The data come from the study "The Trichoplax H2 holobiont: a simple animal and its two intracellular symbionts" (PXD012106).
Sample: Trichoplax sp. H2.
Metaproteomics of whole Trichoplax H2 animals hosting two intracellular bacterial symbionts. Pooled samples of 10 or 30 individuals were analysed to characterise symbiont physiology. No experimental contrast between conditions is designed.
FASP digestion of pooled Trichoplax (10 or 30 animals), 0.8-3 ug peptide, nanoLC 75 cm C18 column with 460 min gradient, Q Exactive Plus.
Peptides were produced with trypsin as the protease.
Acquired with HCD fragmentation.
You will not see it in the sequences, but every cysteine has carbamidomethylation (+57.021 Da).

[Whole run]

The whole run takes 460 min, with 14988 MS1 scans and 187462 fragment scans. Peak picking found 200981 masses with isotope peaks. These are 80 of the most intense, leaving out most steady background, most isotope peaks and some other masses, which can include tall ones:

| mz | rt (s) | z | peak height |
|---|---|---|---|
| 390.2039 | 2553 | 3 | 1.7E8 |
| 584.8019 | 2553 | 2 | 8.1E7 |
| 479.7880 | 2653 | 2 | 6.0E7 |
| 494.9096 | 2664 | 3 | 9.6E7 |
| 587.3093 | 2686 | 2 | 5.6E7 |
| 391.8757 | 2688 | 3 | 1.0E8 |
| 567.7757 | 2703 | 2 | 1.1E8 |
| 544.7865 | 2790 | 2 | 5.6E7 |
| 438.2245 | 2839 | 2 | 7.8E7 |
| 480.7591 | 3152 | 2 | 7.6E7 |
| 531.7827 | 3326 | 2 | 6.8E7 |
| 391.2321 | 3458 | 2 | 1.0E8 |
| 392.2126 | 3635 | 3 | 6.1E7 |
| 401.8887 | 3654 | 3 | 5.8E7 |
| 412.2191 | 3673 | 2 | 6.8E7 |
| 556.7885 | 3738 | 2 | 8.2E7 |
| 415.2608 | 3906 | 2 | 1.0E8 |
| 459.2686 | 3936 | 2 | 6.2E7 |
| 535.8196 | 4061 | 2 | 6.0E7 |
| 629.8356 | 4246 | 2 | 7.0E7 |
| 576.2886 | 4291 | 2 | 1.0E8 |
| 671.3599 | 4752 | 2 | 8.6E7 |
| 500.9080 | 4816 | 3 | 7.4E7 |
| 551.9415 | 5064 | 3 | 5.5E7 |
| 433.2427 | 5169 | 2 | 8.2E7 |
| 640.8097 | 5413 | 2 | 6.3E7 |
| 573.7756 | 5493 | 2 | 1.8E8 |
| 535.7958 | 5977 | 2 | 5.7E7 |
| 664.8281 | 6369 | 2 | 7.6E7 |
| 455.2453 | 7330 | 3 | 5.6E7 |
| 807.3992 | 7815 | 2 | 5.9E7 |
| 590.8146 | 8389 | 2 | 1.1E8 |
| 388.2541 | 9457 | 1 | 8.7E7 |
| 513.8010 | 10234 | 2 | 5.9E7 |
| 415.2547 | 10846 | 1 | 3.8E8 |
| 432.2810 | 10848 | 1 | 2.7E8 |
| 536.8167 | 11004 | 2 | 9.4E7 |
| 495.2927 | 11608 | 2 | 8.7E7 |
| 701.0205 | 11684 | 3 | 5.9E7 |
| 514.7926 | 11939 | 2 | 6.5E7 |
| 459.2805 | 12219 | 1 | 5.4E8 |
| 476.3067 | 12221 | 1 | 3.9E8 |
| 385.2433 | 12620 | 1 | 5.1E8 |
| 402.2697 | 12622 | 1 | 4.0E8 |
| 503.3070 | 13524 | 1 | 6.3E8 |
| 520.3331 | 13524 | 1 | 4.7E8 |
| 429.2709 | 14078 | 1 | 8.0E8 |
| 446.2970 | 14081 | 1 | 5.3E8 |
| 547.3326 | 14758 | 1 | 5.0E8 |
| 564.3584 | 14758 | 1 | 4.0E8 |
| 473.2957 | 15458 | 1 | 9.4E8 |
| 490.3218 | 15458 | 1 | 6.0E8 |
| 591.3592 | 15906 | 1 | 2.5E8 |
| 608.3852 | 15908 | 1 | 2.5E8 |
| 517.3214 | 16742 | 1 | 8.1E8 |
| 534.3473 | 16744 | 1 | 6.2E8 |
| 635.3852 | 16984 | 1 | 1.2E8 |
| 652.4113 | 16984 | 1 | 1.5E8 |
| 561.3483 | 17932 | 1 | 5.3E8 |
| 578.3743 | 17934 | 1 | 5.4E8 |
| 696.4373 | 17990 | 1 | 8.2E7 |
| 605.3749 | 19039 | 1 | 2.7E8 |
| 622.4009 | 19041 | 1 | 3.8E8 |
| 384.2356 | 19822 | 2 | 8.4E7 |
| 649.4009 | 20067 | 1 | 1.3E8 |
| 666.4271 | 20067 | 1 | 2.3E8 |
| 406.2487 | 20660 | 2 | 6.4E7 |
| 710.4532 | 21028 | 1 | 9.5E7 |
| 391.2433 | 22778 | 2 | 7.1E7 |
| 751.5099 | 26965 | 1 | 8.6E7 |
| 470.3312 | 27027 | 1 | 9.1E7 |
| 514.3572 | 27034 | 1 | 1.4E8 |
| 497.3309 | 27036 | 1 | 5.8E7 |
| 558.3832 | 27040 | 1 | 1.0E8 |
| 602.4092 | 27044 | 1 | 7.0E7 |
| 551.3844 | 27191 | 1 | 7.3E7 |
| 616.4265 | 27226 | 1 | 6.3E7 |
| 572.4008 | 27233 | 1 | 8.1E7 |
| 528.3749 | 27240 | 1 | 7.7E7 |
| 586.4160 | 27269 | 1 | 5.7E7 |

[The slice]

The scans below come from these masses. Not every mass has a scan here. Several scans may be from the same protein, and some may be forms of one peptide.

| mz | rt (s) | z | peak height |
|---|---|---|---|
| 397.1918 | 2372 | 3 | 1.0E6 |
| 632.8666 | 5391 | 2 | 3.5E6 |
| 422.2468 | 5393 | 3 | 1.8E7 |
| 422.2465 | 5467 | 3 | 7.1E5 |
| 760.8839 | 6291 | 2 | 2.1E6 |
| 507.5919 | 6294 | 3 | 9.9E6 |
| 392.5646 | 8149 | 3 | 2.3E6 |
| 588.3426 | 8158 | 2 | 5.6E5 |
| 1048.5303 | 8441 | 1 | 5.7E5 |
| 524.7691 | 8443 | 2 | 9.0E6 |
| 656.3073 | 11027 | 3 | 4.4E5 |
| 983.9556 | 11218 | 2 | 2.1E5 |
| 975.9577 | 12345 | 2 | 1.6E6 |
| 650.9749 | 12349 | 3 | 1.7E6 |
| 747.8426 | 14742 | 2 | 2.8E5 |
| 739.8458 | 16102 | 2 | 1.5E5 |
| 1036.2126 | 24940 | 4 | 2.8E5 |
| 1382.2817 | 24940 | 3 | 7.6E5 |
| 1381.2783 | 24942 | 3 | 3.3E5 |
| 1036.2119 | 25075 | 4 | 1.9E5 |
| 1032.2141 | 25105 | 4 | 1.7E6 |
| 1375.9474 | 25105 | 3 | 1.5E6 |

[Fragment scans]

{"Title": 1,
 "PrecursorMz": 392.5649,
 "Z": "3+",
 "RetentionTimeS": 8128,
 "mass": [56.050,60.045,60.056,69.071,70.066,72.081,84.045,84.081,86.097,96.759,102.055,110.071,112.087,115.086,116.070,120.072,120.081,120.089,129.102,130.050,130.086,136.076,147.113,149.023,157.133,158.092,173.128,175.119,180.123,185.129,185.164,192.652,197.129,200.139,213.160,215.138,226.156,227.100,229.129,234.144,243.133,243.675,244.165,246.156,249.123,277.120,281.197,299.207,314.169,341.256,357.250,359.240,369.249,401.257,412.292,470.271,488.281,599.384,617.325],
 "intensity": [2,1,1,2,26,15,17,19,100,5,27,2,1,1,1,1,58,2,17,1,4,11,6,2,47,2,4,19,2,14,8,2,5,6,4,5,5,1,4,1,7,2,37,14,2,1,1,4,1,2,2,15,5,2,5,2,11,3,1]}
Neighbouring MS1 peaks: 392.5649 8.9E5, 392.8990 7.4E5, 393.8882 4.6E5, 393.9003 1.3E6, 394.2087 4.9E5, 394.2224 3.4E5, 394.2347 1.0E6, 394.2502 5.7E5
Leading candidate: AKVIFEELAR - 99%
Peak labels:
mz,ion
175.119,y1 +R
246.156,y2 +A
359.240,y3 +L
180.123,y3++
488.281,y4 +E
617.325,y5 +E
200.139,b2 +AK
299.207,b3 +V
412.292,b4 +I
158.092,y1-NH3
229.129,y2-NH3
470.271,y4-H2O
281.197,b3-H2O
157.133,int LA-CO
185.129,int LA
185.164,int VI-CO
213.160,int VI
215.138,int EL-CO
243.133,int EL
249.123,int FE-CO
277.120,int FE
314.169,int ELA
341.256,int KVI
72.081,Imm-V
84.045,Imm-E-H2O
84.081,Imm-K-NH3
86.097,Imm-L/I
102.055,Imm-E
112.087,Imm-R-NH3
120.081,Imm-F

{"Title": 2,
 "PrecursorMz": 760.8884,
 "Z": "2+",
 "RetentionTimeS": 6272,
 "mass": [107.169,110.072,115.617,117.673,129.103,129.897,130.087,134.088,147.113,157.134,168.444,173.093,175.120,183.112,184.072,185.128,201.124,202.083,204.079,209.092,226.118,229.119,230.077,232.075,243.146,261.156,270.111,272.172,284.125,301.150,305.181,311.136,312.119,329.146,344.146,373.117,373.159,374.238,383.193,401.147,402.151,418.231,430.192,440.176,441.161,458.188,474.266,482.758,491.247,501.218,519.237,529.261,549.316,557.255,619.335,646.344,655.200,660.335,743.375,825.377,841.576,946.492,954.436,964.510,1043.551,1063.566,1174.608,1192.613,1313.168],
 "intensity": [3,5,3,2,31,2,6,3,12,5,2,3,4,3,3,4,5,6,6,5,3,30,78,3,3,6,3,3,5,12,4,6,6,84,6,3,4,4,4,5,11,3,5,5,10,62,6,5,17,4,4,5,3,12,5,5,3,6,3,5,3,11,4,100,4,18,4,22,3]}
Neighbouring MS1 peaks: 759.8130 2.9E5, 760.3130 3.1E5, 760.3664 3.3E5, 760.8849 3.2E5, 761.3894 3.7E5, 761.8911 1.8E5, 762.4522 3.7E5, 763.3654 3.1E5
Leading candidate: NDVEVPTFKGEGTK - 90%
Peak labels:
mz,ion
147.113,y1 +K
305.181,y3 +GT
491.247,y5 +GE
619.335,y6 +K
964.510,y9 +PTF
482.758,y9++
1063.566,y10 +V
1192.613,y11 +E
646.344,y12++ +V
230.077,b2 +ND
329.146,b3 +V
458.188,b4 +E
557.255,b5 +V
129.103,y1-H2O
130.087,y1-NH3
946.492,y9-H2O
1174.608,y11-H2O
311.136,b3-H2O
312.119,b3-NH3
440.176,b4-H2O
441.161,b4-NH3
202.083,a2
301.150,a3
430.192,a4
529.261,a5
201.124,int VE-CO
229.119,int VE
344.146,int DVE
474.266,int PTFK
660.335,int PTFKGE

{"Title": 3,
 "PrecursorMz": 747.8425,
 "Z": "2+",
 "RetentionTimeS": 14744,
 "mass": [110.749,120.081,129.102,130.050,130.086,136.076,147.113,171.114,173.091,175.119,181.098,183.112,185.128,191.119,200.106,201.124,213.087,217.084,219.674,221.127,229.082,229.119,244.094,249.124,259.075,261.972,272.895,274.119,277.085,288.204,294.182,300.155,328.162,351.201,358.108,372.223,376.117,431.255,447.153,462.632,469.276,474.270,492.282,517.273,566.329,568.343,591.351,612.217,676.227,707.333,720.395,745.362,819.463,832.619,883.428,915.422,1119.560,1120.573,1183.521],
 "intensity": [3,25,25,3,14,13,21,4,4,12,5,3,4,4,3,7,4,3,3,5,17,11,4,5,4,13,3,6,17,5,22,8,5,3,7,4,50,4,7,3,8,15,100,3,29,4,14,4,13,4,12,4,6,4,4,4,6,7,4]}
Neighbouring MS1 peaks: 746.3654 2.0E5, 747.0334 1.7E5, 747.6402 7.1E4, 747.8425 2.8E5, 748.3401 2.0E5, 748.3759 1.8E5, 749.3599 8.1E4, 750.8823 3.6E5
Leading candidate: (+42.01)-GEM(+15.99)ANDVEVPTFK - 99%
Peak labels:
mz,ion
147.113,y1 +K
294.182,y2 +F
492.282,y4 +PT
591.351,y5 +V
720.395,y6 +E
819.463,y7 +V
1119.560,y10 +AND
229.082,b2 +(+42.01)-GE
376.117,b3 +M(+15.99)
447.153,b4 +A
676.227,b6 +ND
129.102,y1-H2O
130.086,y1-NH3
474.270,y4-H2O
358.108,b3-H2O
201.124,int VE-CO
221.127,int TF-CO
229.119,int VE
249.124,int TF
259.075,int EM(+15.99)-H2O
277.085,int EM(+15.99)
120.081,Imm-F
1120.573,y10 isotope

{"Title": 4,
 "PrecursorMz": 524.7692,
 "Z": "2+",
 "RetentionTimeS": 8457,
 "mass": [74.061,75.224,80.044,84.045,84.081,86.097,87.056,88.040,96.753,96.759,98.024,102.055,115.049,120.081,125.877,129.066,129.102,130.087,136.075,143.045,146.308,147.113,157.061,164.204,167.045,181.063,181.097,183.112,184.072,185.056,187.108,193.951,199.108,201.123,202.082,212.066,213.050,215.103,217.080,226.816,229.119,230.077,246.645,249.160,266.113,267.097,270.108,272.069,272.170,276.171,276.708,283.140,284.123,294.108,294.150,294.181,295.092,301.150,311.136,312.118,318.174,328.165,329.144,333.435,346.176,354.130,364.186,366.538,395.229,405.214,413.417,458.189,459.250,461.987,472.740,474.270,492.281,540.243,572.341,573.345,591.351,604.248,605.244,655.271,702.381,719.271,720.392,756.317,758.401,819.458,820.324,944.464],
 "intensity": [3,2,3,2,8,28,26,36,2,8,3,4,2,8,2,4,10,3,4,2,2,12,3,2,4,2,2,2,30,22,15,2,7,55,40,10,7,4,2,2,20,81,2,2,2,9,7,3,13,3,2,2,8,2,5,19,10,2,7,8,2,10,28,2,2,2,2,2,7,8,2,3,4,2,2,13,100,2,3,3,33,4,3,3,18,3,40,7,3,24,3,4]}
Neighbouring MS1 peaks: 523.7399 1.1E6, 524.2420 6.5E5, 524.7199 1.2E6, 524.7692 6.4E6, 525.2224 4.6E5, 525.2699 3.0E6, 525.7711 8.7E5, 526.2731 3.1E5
Compared with scan 2, the neutral mass is about 472.24 Da lighter. Shared peaks include scan 2's b2, b3, b4 and y1. Moved by the same mass, divided by the ion's charge: scan 2's y9 to 492.281 (y4 here), y9++ to 246.645 (y4++ here), y11 to 720.392 (y6 here).
Leading candidate: NDVEVPTFK - 99%
Peak labels:
mz,ion
147.113,y1 +K
294.181,y2 +F
395.229,y3 +T
492.281,y4 +P
246.645,y4++
591.351,y5 +V
720.392,y6 +E
819.458,y7 +V
230.077,b2 +ND
329.144,b3 +V
458.189,b4 +E
129.102,y1-H2O
130.087,y1-NH3
276.171,y2-H2O
474.270,y4-H2O
702.381,y6-H2O
212.066,b2-H2O
213.050,b2-NH3
311.136,b3-H2O
312.118,b3-NH3
87.056,a1
202.082,a2
301.150,a3
181.097,int PT-H2O
187.108,int DV-CO
199.108,int PT
201.123,int VE-CO
215.103,int DV
229.119,int VE
328.165,int PTF-H2O
346.176,int PTF
74.061,Imm-T
84.045,Imm-E-H2O
84.081,Imm-K-NH3
88.040,Imm-D
102.055,Imm-E
120.081,Imm-F

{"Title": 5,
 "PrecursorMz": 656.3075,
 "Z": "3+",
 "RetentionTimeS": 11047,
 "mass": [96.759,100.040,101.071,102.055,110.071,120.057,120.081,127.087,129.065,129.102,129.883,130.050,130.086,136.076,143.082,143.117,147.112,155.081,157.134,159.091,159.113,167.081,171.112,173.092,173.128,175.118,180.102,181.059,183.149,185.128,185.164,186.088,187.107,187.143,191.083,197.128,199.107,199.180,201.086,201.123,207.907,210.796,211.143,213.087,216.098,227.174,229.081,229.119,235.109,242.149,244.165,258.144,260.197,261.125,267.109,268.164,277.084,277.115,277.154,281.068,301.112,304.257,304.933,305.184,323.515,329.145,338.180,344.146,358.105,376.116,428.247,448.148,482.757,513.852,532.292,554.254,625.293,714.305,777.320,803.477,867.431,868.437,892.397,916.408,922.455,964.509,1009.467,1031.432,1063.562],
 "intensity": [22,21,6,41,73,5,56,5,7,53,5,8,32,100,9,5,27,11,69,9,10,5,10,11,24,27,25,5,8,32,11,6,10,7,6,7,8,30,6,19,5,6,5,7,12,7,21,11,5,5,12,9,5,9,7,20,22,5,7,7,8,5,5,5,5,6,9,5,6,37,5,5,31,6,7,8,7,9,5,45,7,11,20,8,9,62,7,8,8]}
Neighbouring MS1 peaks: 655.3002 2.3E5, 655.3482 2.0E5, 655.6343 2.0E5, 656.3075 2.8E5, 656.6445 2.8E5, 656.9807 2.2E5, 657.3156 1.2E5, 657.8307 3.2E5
Against scan 3, the neutral mass is about 472.23 Da heavier. Shared peaks include that scan's b2, b3 and y1. Shifted by that mass: that scan's y4 to 964.509 (y9 here).
Leading candidate: (+42.01)-GEM(+15.99)ANDVEVPTFKGEGTK - 90%
Peak labels:
mz,ion
147.112,y1 +K
305.184,y3 +GT
964.509,y9
482.757,y9++
532.292,y10++ +V
100.040,b1 +(+42.01)-G
229.081,b2 +E
376.116,b3 +M(+15.99)
129.102,y1-H2O
130.086,y1-NH3
358.105,b3-H2O
201.086,a2
301.112,int AND
329.145,int NDV
344.146,int DVE
448.148,int M(+15.99)AND
102.055,Imm-E
120.081,Imm-F

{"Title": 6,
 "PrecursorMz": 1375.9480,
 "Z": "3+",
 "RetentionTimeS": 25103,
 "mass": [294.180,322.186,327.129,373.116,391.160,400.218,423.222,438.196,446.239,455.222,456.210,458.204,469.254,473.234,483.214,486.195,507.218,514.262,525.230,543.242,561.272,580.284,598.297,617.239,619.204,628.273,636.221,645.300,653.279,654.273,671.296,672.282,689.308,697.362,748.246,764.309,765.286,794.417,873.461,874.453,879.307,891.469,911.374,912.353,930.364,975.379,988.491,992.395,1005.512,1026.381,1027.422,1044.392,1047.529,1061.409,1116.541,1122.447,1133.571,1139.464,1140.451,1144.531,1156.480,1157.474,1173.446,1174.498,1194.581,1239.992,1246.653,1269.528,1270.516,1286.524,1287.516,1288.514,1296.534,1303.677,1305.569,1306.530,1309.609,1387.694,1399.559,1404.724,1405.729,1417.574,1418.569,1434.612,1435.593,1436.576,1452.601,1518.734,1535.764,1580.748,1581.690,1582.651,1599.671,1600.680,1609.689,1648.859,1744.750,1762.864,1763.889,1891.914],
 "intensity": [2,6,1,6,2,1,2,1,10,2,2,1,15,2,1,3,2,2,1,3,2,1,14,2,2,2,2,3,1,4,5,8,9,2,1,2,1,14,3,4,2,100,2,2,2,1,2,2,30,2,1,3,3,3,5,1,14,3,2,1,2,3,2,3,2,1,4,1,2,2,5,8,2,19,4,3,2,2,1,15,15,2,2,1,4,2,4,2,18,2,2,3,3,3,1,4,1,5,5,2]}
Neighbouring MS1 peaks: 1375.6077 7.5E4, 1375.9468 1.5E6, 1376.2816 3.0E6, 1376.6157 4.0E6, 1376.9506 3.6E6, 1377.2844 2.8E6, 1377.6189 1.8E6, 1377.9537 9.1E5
Leading candidate: QTDKSEPCDLMFFGSDDNFENIMTGLQNPPVEFFR - 99%
Peak labels:
mz,ion
322.186,y2 +FR
469.254,y3 +F
598.297,y4 +E
697.362,y5 +V
794.417,y6 +P
891.469,y7 +P
446.239,y7++
1005.512,y8 +N
1133.571,y9 +Q
1246.653,y10 +L
1303.677,y11 +G
1404.724,y12 +T
1535.764,y13 +M
1648.859,y14 +I
473.234,b4
689.308,b6 +SE
1061.409,b9 +PCD
1174.498,b10 +L
653.279,b11++ +M
1452.601,b12 +F
1599.671,b13 +F
580.284,y4-H2O
873.461,y7-H2O
988.491,y8-NH3
1116.541,y9-NH3
1387.694,y12-NH3
1518.734,y13-NH3
327.129,b3-H2O
455.222,b4-H2O
456.210,b4-NH3
543.242,b5-NH3
671.296,b6-H2O
672.282,b6-NH3
1044.392,b9-NH3
1156.480,b10-H2O
1157.474,b10-NH3
1288.514,b11-NH3
1435.593,b12-NH3
1582.651,b13-NH3
294.180,int PPV
373.116,int PCD
391.160,int NFE
400.218,int TGLQ
423.222,int PPVE
617.239,int PCDLM
764.309,int PCDLMF
1405.729,y12 isotope
1600.680,b13 isotope

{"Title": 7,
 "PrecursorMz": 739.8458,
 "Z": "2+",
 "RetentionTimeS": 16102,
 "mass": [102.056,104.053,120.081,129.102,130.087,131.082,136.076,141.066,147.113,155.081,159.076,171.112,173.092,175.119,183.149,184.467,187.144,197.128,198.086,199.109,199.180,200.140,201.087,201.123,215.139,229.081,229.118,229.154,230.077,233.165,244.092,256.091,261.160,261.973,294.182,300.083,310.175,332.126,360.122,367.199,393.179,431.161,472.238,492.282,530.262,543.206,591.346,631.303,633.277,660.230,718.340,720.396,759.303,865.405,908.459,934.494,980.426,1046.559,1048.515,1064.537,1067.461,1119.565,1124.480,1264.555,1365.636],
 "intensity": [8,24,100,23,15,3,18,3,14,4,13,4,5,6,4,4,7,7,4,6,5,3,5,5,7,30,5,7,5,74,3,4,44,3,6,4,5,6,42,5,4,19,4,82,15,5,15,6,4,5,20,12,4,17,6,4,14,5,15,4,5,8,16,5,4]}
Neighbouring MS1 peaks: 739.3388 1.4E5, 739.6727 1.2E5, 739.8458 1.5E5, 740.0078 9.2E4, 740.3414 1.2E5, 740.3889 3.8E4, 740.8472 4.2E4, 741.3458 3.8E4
Against scan 3, the neutral mass is about 15.99 Da lighter. The peaks in common include scan 3's b2, y1, y2, y4, y5, y6 and y10. Moved by the same mass: scan 3's b3 to 360.122, b4 to 431.161, b6 to 660.230.
Leading candidate: (+42.01)-GEMANDVEVPTFK - 99%
Peak labels:
mz,ion
147.113,y1 +K
294.182,y2 +F
492.282,y4 +PT
591.346,y5 +V
720.396,y6 +E
934.494,y8 +DV
1048.515,y9 +N
1119.565,y10 +A
229.081,b2 +(+42.01)-GE
360.122,b3 +M
431.161,b4 +A
660.230,b6 +ND
759.303,b7 +V
129.102,y1-H2O
130.087,y1-NH3
201.087,a2
332.126,a3
171.112,int PT-CO
197.128,int VP
199.109,int PT
201.123,int VE-CO
229.118,int VE
230.077,int ND
102.056,Imm-E
104.053,Imm-M
120.081,Imm-F

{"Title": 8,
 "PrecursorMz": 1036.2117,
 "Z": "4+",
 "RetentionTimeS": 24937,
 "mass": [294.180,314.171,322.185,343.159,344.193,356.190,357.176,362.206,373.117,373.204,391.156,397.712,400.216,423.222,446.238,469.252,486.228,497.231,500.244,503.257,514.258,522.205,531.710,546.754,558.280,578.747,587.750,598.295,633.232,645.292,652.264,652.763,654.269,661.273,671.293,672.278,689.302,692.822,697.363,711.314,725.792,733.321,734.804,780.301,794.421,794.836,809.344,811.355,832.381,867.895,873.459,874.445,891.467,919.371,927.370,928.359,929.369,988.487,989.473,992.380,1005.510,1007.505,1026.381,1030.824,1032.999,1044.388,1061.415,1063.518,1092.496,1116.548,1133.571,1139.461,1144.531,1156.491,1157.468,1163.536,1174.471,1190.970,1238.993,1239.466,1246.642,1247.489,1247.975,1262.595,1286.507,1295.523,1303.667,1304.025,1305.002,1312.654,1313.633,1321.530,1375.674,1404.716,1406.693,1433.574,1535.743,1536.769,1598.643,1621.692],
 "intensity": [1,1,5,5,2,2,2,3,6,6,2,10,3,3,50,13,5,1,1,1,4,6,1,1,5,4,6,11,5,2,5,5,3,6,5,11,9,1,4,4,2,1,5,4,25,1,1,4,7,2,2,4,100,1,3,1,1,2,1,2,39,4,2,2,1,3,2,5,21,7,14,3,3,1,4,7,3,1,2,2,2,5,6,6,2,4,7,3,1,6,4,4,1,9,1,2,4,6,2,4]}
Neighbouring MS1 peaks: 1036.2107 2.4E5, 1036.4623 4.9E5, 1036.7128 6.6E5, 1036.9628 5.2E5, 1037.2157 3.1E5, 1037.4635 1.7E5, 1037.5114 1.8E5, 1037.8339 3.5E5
Compared with scan 6, the neutral mass is about 16.00 Da heavier. The peaks in common include that scan's y7, y7++, y8, y9, y10, y11, y12 and y13. Shifted by that mass, divided by the ion's charge: scan 6's b11++ to 661.273.
Leading candidate: QTDKSEPCDLM(+15.99)FFGSDDNFENIMTGLQNPPVEFFR - 99%
Peak labels:
mz,ion
322.185,y2 +FR
469.252,y3 +F
598.295,y4 +E
697.363,y5 +V
794.421,y6 +P
397.712,y6++
891.467,y7 +P
446.238,y7++
1005.510,y8 +N
503.257,y8++
1133.571,y9 +Q
1246.642,y10 +L
1303.667,y11 +G
1404.716,y12 +T
1535.743,y13 +M
689.302,b6
1061.415,b9 +PCD
587.750,b10++ +L
1321.530,b11 +M(+15.99)
661.273,b11++
734.804,b12++ +F
1247.489,b21++
1304.025,b22++ +I
873.459,y7-H2O
874.445,y7-NH3
988.487,y8-NH3
1116.548,y9-NH3
558.280,y9-H2O++
671.293,b6-H2O
672.278,b6-NH3
929.369,b8-NH3
1044.388,b9-NH3
522.205,b9-H2O++
1156.491,b10-H2O
1157.468,b10-NH3
578.747,b10-H2O++
652.264,b11-H2O++
652.763,b11-NH3++
725.792,b12-H2O++
1598.643,b13-NH3
1295.523,b22-NH3++
294.180,int PPV
356.190,int LQN
357.176,int ENI
373.117,int PCD
391.156,int NFE
400.216,int TGLQ
423.222,int PPVE
633.232,int PCDLM(+15.99)
780.301,int PCDLM(+15.99)F

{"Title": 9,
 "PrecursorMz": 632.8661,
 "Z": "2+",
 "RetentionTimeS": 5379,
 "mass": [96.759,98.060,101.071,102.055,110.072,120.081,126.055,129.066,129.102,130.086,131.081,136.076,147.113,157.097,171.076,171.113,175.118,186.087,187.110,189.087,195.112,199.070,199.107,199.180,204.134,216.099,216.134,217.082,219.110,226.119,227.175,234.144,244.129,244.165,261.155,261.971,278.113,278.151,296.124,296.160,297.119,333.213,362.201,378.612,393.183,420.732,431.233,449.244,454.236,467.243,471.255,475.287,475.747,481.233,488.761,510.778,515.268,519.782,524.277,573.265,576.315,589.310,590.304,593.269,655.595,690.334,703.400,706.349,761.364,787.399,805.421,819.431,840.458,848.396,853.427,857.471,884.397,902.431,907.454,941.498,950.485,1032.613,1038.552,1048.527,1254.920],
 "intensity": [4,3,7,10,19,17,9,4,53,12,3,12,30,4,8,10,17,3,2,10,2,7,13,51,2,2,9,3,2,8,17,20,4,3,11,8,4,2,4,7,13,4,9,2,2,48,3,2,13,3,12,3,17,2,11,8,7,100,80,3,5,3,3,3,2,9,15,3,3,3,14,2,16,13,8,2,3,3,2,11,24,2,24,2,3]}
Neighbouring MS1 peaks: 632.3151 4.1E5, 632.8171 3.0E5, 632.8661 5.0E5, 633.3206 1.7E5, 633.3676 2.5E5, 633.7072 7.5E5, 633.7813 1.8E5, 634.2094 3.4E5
Leading candidate: LLPTHGEAIVSK - 99%
Peak labels:
mz,ion
147.113,y1 +K
234.144,y2 +S
333.213,y3 +V
703.400,y7
840.458,y8 +H
420.732,y8++
941.498,y9 +T
471.255,y9++
1038.552,y10 +P
519.782,y10++
227.175,b2 +LL
819.431,b8
129.102,y1-H2O
130.086,y1-NH3
216.134,y2-H2O
510.778,y10-H2O++
199.180,a2
171.113,int PT-CO
199.107,int PT
593.269,int PTHGEA
102.055,Imm-E
110.072,Imm-H

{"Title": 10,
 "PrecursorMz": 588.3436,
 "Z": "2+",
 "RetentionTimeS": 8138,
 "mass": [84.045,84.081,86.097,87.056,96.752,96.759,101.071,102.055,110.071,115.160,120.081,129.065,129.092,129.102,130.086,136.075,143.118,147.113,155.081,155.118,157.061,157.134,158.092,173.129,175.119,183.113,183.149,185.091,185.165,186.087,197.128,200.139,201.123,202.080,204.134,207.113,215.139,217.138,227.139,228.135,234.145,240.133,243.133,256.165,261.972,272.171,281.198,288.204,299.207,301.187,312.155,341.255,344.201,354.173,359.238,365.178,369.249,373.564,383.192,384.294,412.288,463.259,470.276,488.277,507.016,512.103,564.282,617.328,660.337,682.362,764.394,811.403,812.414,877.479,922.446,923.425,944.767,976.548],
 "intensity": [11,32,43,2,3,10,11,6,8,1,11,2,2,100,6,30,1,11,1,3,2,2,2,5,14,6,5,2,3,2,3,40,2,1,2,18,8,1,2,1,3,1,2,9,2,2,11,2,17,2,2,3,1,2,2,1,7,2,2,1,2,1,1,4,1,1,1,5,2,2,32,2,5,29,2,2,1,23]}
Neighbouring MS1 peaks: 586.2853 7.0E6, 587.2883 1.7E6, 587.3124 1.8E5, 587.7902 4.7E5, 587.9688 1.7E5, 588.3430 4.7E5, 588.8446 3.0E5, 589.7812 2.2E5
Same neutral mass as scan 1, at another charge and at about the same time. The peaks in common include that scan's b2, b3, b4, y1, y3, y4 and y5.
Leading candidate: AKVIFEELAR - 99%
Peak labels:
mz,ion
175.119,y1 +R
359.238,y3 +LA
488.277,y4 +E
617.328,y5 +E
764.394,y6 +F
877.479,y7 +I
976.548,y8 +V
200.139,b2 +AK
299.207,b3 +V
412.288,b4 +I
158.092,y1-NH3
470.276,y4-H2O
183.113,b2-NH3
281.198,b3-H2O
384.294,a4
215.139,int EL-CO
243.133,int EL
341.255,int KVI
84.045,Imm-E-H2O
84.081,Imm-K-NH3
86.097,Imm-L/I
102.055,Imm-E
120.081,Imm-F

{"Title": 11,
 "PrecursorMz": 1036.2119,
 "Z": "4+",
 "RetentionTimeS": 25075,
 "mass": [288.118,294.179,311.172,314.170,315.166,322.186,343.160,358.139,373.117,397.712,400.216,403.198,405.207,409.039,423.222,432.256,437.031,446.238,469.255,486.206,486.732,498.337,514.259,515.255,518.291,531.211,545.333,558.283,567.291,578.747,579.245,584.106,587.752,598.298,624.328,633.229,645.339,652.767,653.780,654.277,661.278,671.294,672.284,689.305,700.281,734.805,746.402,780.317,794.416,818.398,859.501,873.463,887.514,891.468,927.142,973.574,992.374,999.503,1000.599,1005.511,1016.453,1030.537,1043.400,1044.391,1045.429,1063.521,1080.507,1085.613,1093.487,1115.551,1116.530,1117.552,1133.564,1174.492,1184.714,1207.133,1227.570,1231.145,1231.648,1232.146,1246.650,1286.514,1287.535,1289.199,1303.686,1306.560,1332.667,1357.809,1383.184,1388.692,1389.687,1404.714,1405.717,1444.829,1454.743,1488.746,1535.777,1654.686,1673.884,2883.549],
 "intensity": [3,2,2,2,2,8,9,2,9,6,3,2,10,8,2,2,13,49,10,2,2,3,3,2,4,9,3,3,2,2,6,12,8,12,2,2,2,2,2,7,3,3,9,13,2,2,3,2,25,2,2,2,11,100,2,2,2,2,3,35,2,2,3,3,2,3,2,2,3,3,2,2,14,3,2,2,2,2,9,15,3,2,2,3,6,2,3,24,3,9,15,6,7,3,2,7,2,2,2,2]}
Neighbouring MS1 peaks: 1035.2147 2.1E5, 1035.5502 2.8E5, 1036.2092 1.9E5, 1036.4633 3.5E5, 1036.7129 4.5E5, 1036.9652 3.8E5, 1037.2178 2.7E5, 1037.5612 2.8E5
The same precursor as scan 8, but 2 min later. The peaks in common include that scan's y6++, y7, y7++, y8, y9, y10, y11 and y12.
Leading candidate: QTDKSEPCDLM(+15.99)FFGSDDNFENIMTGLQNPPVEFFR - 85%
Peak labels:
mz,ion
322.186,y2 +FR
469.255,y3 +F
598.298,y4 +E
794.416,y6 +PV
397.712,y6++
891.468,y7 +P
446.238,y7++
1005.511,y8 +N
1133.564,y9 +Q
567.291,y9++
1246.650,y10 +L
1303.686,y11 +G
1404.714,y12 +T
1535.777,y13 +M
689.305,b6
531.211,b9++ +PCD
1174.492,b10 +L
587.752,b10++
661.278,b11++ +M(+15.99)
734.805,b12++ +F
873.463,y7-H2O
1115.551,y9-H2O
1116.530,y9-NH3
558.283,y9-H2O++
671.294,b6-H2O
672.284,b6-NH3
1043.400,b9-H2O
1044.391,b9-NH3
578.747,b10-H2O++
579.245,b10-NH3++
652.767,b11-NH3++
1654.686,b14-H2O
294.179,int PPV
373.117,int PCD
400.216,int TGLQ
403.198,int IMTG
423.222,int PPVE
1405.717,y12 isotope

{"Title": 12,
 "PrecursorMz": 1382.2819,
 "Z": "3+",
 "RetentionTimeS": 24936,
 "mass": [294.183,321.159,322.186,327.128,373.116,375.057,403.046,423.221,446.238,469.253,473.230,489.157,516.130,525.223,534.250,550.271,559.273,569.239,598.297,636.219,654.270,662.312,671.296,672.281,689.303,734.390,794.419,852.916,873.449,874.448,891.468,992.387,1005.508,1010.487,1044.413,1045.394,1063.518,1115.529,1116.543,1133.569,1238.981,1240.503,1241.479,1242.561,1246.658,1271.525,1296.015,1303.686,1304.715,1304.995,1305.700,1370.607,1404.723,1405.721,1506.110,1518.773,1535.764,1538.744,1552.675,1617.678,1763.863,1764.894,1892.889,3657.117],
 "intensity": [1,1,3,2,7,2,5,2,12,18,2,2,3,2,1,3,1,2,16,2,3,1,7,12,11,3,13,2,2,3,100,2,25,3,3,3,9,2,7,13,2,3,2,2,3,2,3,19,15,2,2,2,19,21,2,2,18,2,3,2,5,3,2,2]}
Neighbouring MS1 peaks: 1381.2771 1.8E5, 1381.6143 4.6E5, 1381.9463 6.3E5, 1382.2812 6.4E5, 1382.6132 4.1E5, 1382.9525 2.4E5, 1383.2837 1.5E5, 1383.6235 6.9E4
Leading candidate: QTDKSEPCDLM(+15.99)FFGSDDNFENIMTGLQNPPVEFFR at M+3 - 85%; QTDKSEPCDLMFFGSDDNFENIM(+15.99)TGLQNPPVEFFR at M+3 - 5%
Peak labels, taking the likeliest candidate:
mz,ion
322.186,y2 +FR
469.253,y3 +F
598.297,y4 +E
794.419,y6 +PV
891.468,y7 +P
446.238,y7++
1005.508,y8 +N
1133.569,y9 +Q
1246.658,y10 +L
1303.686,y11 +G
1404.723,y12 +T
1535.764,y13 +M
473.230,b4
689.303,b6 +SE
873.449,y7-H2O
874.448,y7-NH3
1116.543,y9-NH3
327.128,b3-H2O
671.296,b6-H2O
672.281,b6-NH3
1238.981,b21-NH3++
1617.678,b28-NH3++
294.183,int PPV
373.116,int PCD
423.221,int PPVE
1405.721,y12 isotope

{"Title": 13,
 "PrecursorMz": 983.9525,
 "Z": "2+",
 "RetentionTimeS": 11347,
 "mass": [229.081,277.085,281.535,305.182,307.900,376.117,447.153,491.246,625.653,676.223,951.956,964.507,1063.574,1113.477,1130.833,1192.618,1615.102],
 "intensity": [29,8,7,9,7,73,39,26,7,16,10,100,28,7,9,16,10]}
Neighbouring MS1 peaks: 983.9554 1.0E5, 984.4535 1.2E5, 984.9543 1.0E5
The same neutral mass as scan 5, in a different charge state, but 5 min later. Shared peaks include scan 5's b2, b3, y3 and y9.
Leading candidate: (+42.01)-GEM(+15.99)ANDVEVPTFKGEGTK - 99%
Peak labels:
mz,ion
305.182,y3 +GTK
491.246,y5 +GE
964.507,y9
1063.574,y10 +V
1192.618,y11 +E
229.081,b2 +(+42.01)-GE
376.117,b3 +M(+15.99)
447.153,b4 +A
676.223,b6 +ND
951.956,p-CH4SO++
277.085,int EM(+15.99)

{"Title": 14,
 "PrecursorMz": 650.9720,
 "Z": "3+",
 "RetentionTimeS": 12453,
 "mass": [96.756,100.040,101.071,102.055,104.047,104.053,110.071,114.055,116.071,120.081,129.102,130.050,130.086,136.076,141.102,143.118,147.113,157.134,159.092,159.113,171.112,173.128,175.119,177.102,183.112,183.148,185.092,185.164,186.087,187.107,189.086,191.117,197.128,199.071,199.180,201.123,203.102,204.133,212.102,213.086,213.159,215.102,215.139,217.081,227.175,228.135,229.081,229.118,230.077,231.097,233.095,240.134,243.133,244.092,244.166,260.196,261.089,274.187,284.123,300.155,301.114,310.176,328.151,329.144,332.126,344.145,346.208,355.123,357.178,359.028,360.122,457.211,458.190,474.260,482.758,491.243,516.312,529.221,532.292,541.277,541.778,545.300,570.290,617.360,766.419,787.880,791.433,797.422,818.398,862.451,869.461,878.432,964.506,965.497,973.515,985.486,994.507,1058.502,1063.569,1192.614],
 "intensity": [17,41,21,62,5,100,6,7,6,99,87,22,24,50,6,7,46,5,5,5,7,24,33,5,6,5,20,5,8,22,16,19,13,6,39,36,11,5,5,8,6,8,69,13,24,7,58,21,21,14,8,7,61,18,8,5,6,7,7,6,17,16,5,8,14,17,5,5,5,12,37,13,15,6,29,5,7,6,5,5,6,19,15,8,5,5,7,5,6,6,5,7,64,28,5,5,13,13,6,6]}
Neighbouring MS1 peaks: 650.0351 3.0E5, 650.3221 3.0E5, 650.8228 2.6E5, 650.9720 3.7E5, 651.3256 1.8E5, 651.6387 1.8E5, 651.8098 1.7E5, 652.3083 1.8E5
Relative to scan 13, this peptide measures about 16.00 Da lighter. The peaks in common include scan 13's b2, y5, y9, y10 and y11. Shifted by that mass: that scan's b3 to 360.122.
Leading candidate: (+42.01)-GEMANDVEVPTFKGEGTK - 90%
Peak labels:
mz,ion
147.113,y1 +K
491.243,y5
310.176,y6++ +K
766.419,y7 +F
964.506,y9 +PT
482.758,y9++
1063.569,y10 +V
532.292,y10++
1192.614,y11 +E
100.040,b1 +(+42.01)-G
229.081,b2 +E
360.122,b3 +M
129.102,y1-H2O
130.086,y1-NH3
116.071,y2-NH3++
787.880,y15-NH3++
332.126,a3
244.092,int GEG
301.114,int AND
329.144,int NDV
344.145,int DVE
458.190,int NDVE
102.055,Imm-E
104.053,Imm-M
120.081,Imm-F

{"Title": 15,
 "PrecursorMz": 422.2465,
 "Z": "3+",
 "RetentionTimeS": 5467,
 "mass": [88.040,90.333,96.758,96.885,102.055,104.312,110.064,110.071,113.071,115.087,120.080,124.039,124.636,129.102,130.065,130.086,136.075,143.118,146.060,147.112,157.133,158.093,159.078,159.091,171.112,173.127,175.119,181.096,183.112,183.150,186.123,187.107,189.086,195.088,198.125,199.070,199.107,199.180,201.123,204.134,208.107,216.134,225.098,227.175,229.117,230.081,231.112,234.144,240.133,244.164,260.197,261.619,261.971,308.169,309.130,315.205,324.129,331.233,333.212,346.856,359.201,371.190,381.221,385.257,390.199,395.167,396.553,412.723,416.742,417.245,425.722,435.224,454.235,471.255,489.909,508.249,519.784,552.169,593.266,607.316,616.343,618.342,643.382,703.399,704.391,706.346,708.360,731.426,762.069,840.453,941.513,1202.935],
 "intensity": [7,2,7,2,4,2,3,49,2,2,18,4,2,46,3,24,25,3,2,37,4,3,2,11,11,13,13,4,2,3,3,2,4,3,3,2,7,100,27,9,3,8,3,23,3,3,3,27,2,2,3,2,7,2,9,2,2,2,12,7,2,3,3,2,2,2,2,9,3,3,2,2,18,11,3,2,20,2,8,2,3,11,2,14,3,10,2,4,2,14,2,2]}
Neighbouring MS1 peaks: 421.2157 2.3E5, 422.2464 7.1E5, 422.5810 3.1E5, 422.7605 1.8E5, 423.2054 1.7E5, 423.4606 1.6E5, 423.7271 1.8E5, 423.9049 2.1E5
The same neutral mass as scan 9, at another charge. The peaks in common include that scan's b2, y1, y2, y3, y7, y8, y9++ and y10++.
Leading candidate: LLPTHGEAIVSK - 99%
Peak labels:
mz,ion
147.112,y1 +K
234.144,y2 +S
333.212,y3 +V
703.399,y7
840.453,y8 +H
471.255,y9++ +T
519.784,y10++ +P
346.856,y10+++
227.175,b2 +LL
129.102,y1-H2O
130.086,y1-NH3
216.134,y2-H2O
315.205,y3-H2O
199.180,a2
171.112,int PT-CO
181.096,int PT-H2O
187.107,int VS
195.088,int HG
199.107,int PT
324.129,int HGE
371.190,int GEAI
395.167,int HGEA
593.266,int PTHGEA
102.055,Imm-E
110.071,Imm-H

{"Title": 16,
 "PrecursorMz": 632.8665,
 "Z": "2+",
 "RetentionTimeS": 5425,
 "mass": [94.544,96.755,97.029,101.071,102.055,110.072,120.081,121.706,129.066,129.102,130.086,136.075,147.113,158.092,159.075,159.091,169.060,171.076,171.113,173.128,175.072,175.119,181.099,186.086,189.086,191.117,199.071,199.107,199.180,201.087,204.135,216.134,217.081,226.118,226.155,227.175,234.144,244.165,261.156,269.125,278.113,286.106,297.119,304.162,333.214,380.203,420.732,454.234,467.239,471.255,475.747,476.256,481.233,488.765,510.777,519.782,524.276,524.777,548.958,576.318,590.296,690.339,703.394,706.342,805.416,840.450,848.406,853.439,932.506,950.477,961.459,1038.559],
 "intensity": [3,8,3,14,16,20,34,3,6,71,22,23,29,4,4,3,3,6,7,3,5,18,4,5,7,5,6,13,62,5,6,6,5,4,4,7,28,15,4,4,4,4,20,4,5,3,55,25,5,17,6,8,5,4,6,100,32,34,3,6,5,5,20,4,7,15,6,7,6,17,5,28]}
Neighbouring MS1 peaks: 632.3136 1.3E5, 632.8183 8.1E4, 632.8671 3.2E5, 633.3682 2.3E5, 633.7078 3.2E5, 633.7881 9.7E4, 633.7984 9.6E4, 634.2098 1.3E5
The same neutral mass as scan 15, in a different charge state. Recurring here: scan 15's b2, y1, y2, y3, y7, y8, y9++ and y10++.
Leading candidate: LLPTHGEAIVSK - 99%
Peak labels:
mz,ion
147.113,y1 +K
234.144,y2 +S
333.214,y3 +V
703.394,y7
840.450,y8 +H
420.732,y8++
471.255,y9++ +T
1038.559,y10 +P
519.782,y10++
576.318,y11++ +L
227.175,b2 +LL
932.506,b9
129.102,y1-H2O
130.086,y1-NH3
216.134,y2-H2O
510.777,y10-H2O++
199.180,a2
171.113,int PT-CO
199.107,int PT
201.087,int EA
102.055,Imm-E
110.072,Imm-H

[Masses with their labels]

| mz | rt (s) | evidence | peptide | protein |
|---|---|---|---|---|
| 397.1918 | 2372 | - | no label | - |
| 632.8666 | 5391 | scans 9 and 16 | LLPTHGEAIVSK | SCP2 domain-containing protein (B3S4X5) |
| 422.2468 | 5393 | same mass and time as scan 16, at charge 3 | LLPTHGEAIVSK | SCP2 domain-containing protein (B3S4X5) |
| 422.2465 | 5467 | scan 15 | LLPTHGEAIVSK | SCP2 domain-containing protein (B3S4X5) |
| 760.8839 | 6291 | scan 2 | NDVEVPTFKGEGTK | SCP2 domain-containing protein (B3S4X5) |
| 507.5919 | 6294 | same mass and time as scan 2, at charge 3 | NDVEVPTFKGEGTK | SCP2 domain-containing protein (B3S4X5) |
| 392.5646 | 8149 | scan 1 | AKVIFEELAR | SCP2 domain-containing protein (B3S4X5) |
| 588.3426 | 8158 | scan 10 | AKVIFEELAR | SCP2 domain-containing protein (B3S4X5) |
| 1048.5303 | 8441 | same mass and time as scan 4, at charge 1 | NDVEVPTFK | SCP2 domain-containing protein (B3S4X5) |
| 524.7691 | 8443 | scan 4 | NDVEVPTFK | SCP2 domain-containing protein (B3S4X5) |
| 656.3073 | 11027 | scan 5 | (+42.01)-GEM(+15.99)ANDVEVPTFKGEGTK | SCP2 domain-containing protein (B3S4X5) |
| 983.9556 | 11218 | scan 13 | (+42.01)-GEM(+15.99)ANDVEVPTFKGEGTK | SCP2 domain-containing protein (B3S4X5) |
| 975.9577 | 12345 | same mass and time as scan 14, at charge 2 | (+42.01)-GEMANDVEVPTFKGEGTK | SCP2 domain-containing protein (B3S4X5) |
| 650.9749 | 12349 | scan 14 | (+42.01)-GEMANDVEVPTFKGEGTK | SCP2 domain-containing protein (B3S4X5) |
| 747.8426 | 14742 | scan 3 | (+42.01)-GEM(+15.99)ANDVEVPTFK | SCP2 domain-containing protein (B3S4X5) |
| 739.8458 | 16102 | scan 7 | (+42.01)-GEMANDVEVPTFK | SCP2 domain-containing protein (B3S4X5) |
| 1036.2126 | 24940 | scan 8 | QTDKSEPCDLM(+15.99)FFGSDDNFENIMTGLQNPPVEFFR | SCP2 domain-containing protein (B3S4X5) |
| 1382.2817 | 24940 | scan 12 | QTDKSEPCDLM(+15.99)FFGSDDNFENIMTGLQNPPVEFFR at M+3 (site uncertain) | SCP2 domain-containing protein (B3S4X5) |
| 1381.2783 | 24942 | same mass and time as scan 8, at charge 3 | QTDKSEPCDLM(+15.99)FFGSDDNFENIMTGLQNPPVEFFR | SCP2 domain-containing protein (B3S4X5) |
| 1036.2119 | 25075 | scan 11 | QTDKSEPCDLM(+15.99)FFGSDDNFENIMTGLQNPPVEFFR | SCP2 domain-containing protein (B3S4X5) |
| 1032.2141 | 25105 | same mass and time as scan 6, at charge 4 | QTDKSEPCDLMFFGSDDNFENIMTGLQNPPVEFFR | SCP2 domain-containing protein (B3S4X5) |
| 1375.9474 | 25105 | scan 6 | QTDKSEPCDLMFFGSDDNFENIMTGLQNPPVEFFR | SCP2 domain-containing protein (B3S4X5) |

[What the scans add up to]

- Scans 1, 2, 3, 4, 5, 6, 7, 8, 9, 10, 11, 12, 13, 14, 15 and 16: 7 peptides of SCP2 domain-containing protein (TRIADDRAFT_59382, B3S4X5, Trichoplax adhaerens). These scans cover residues 2-41 and 81-115 of its 144 residues.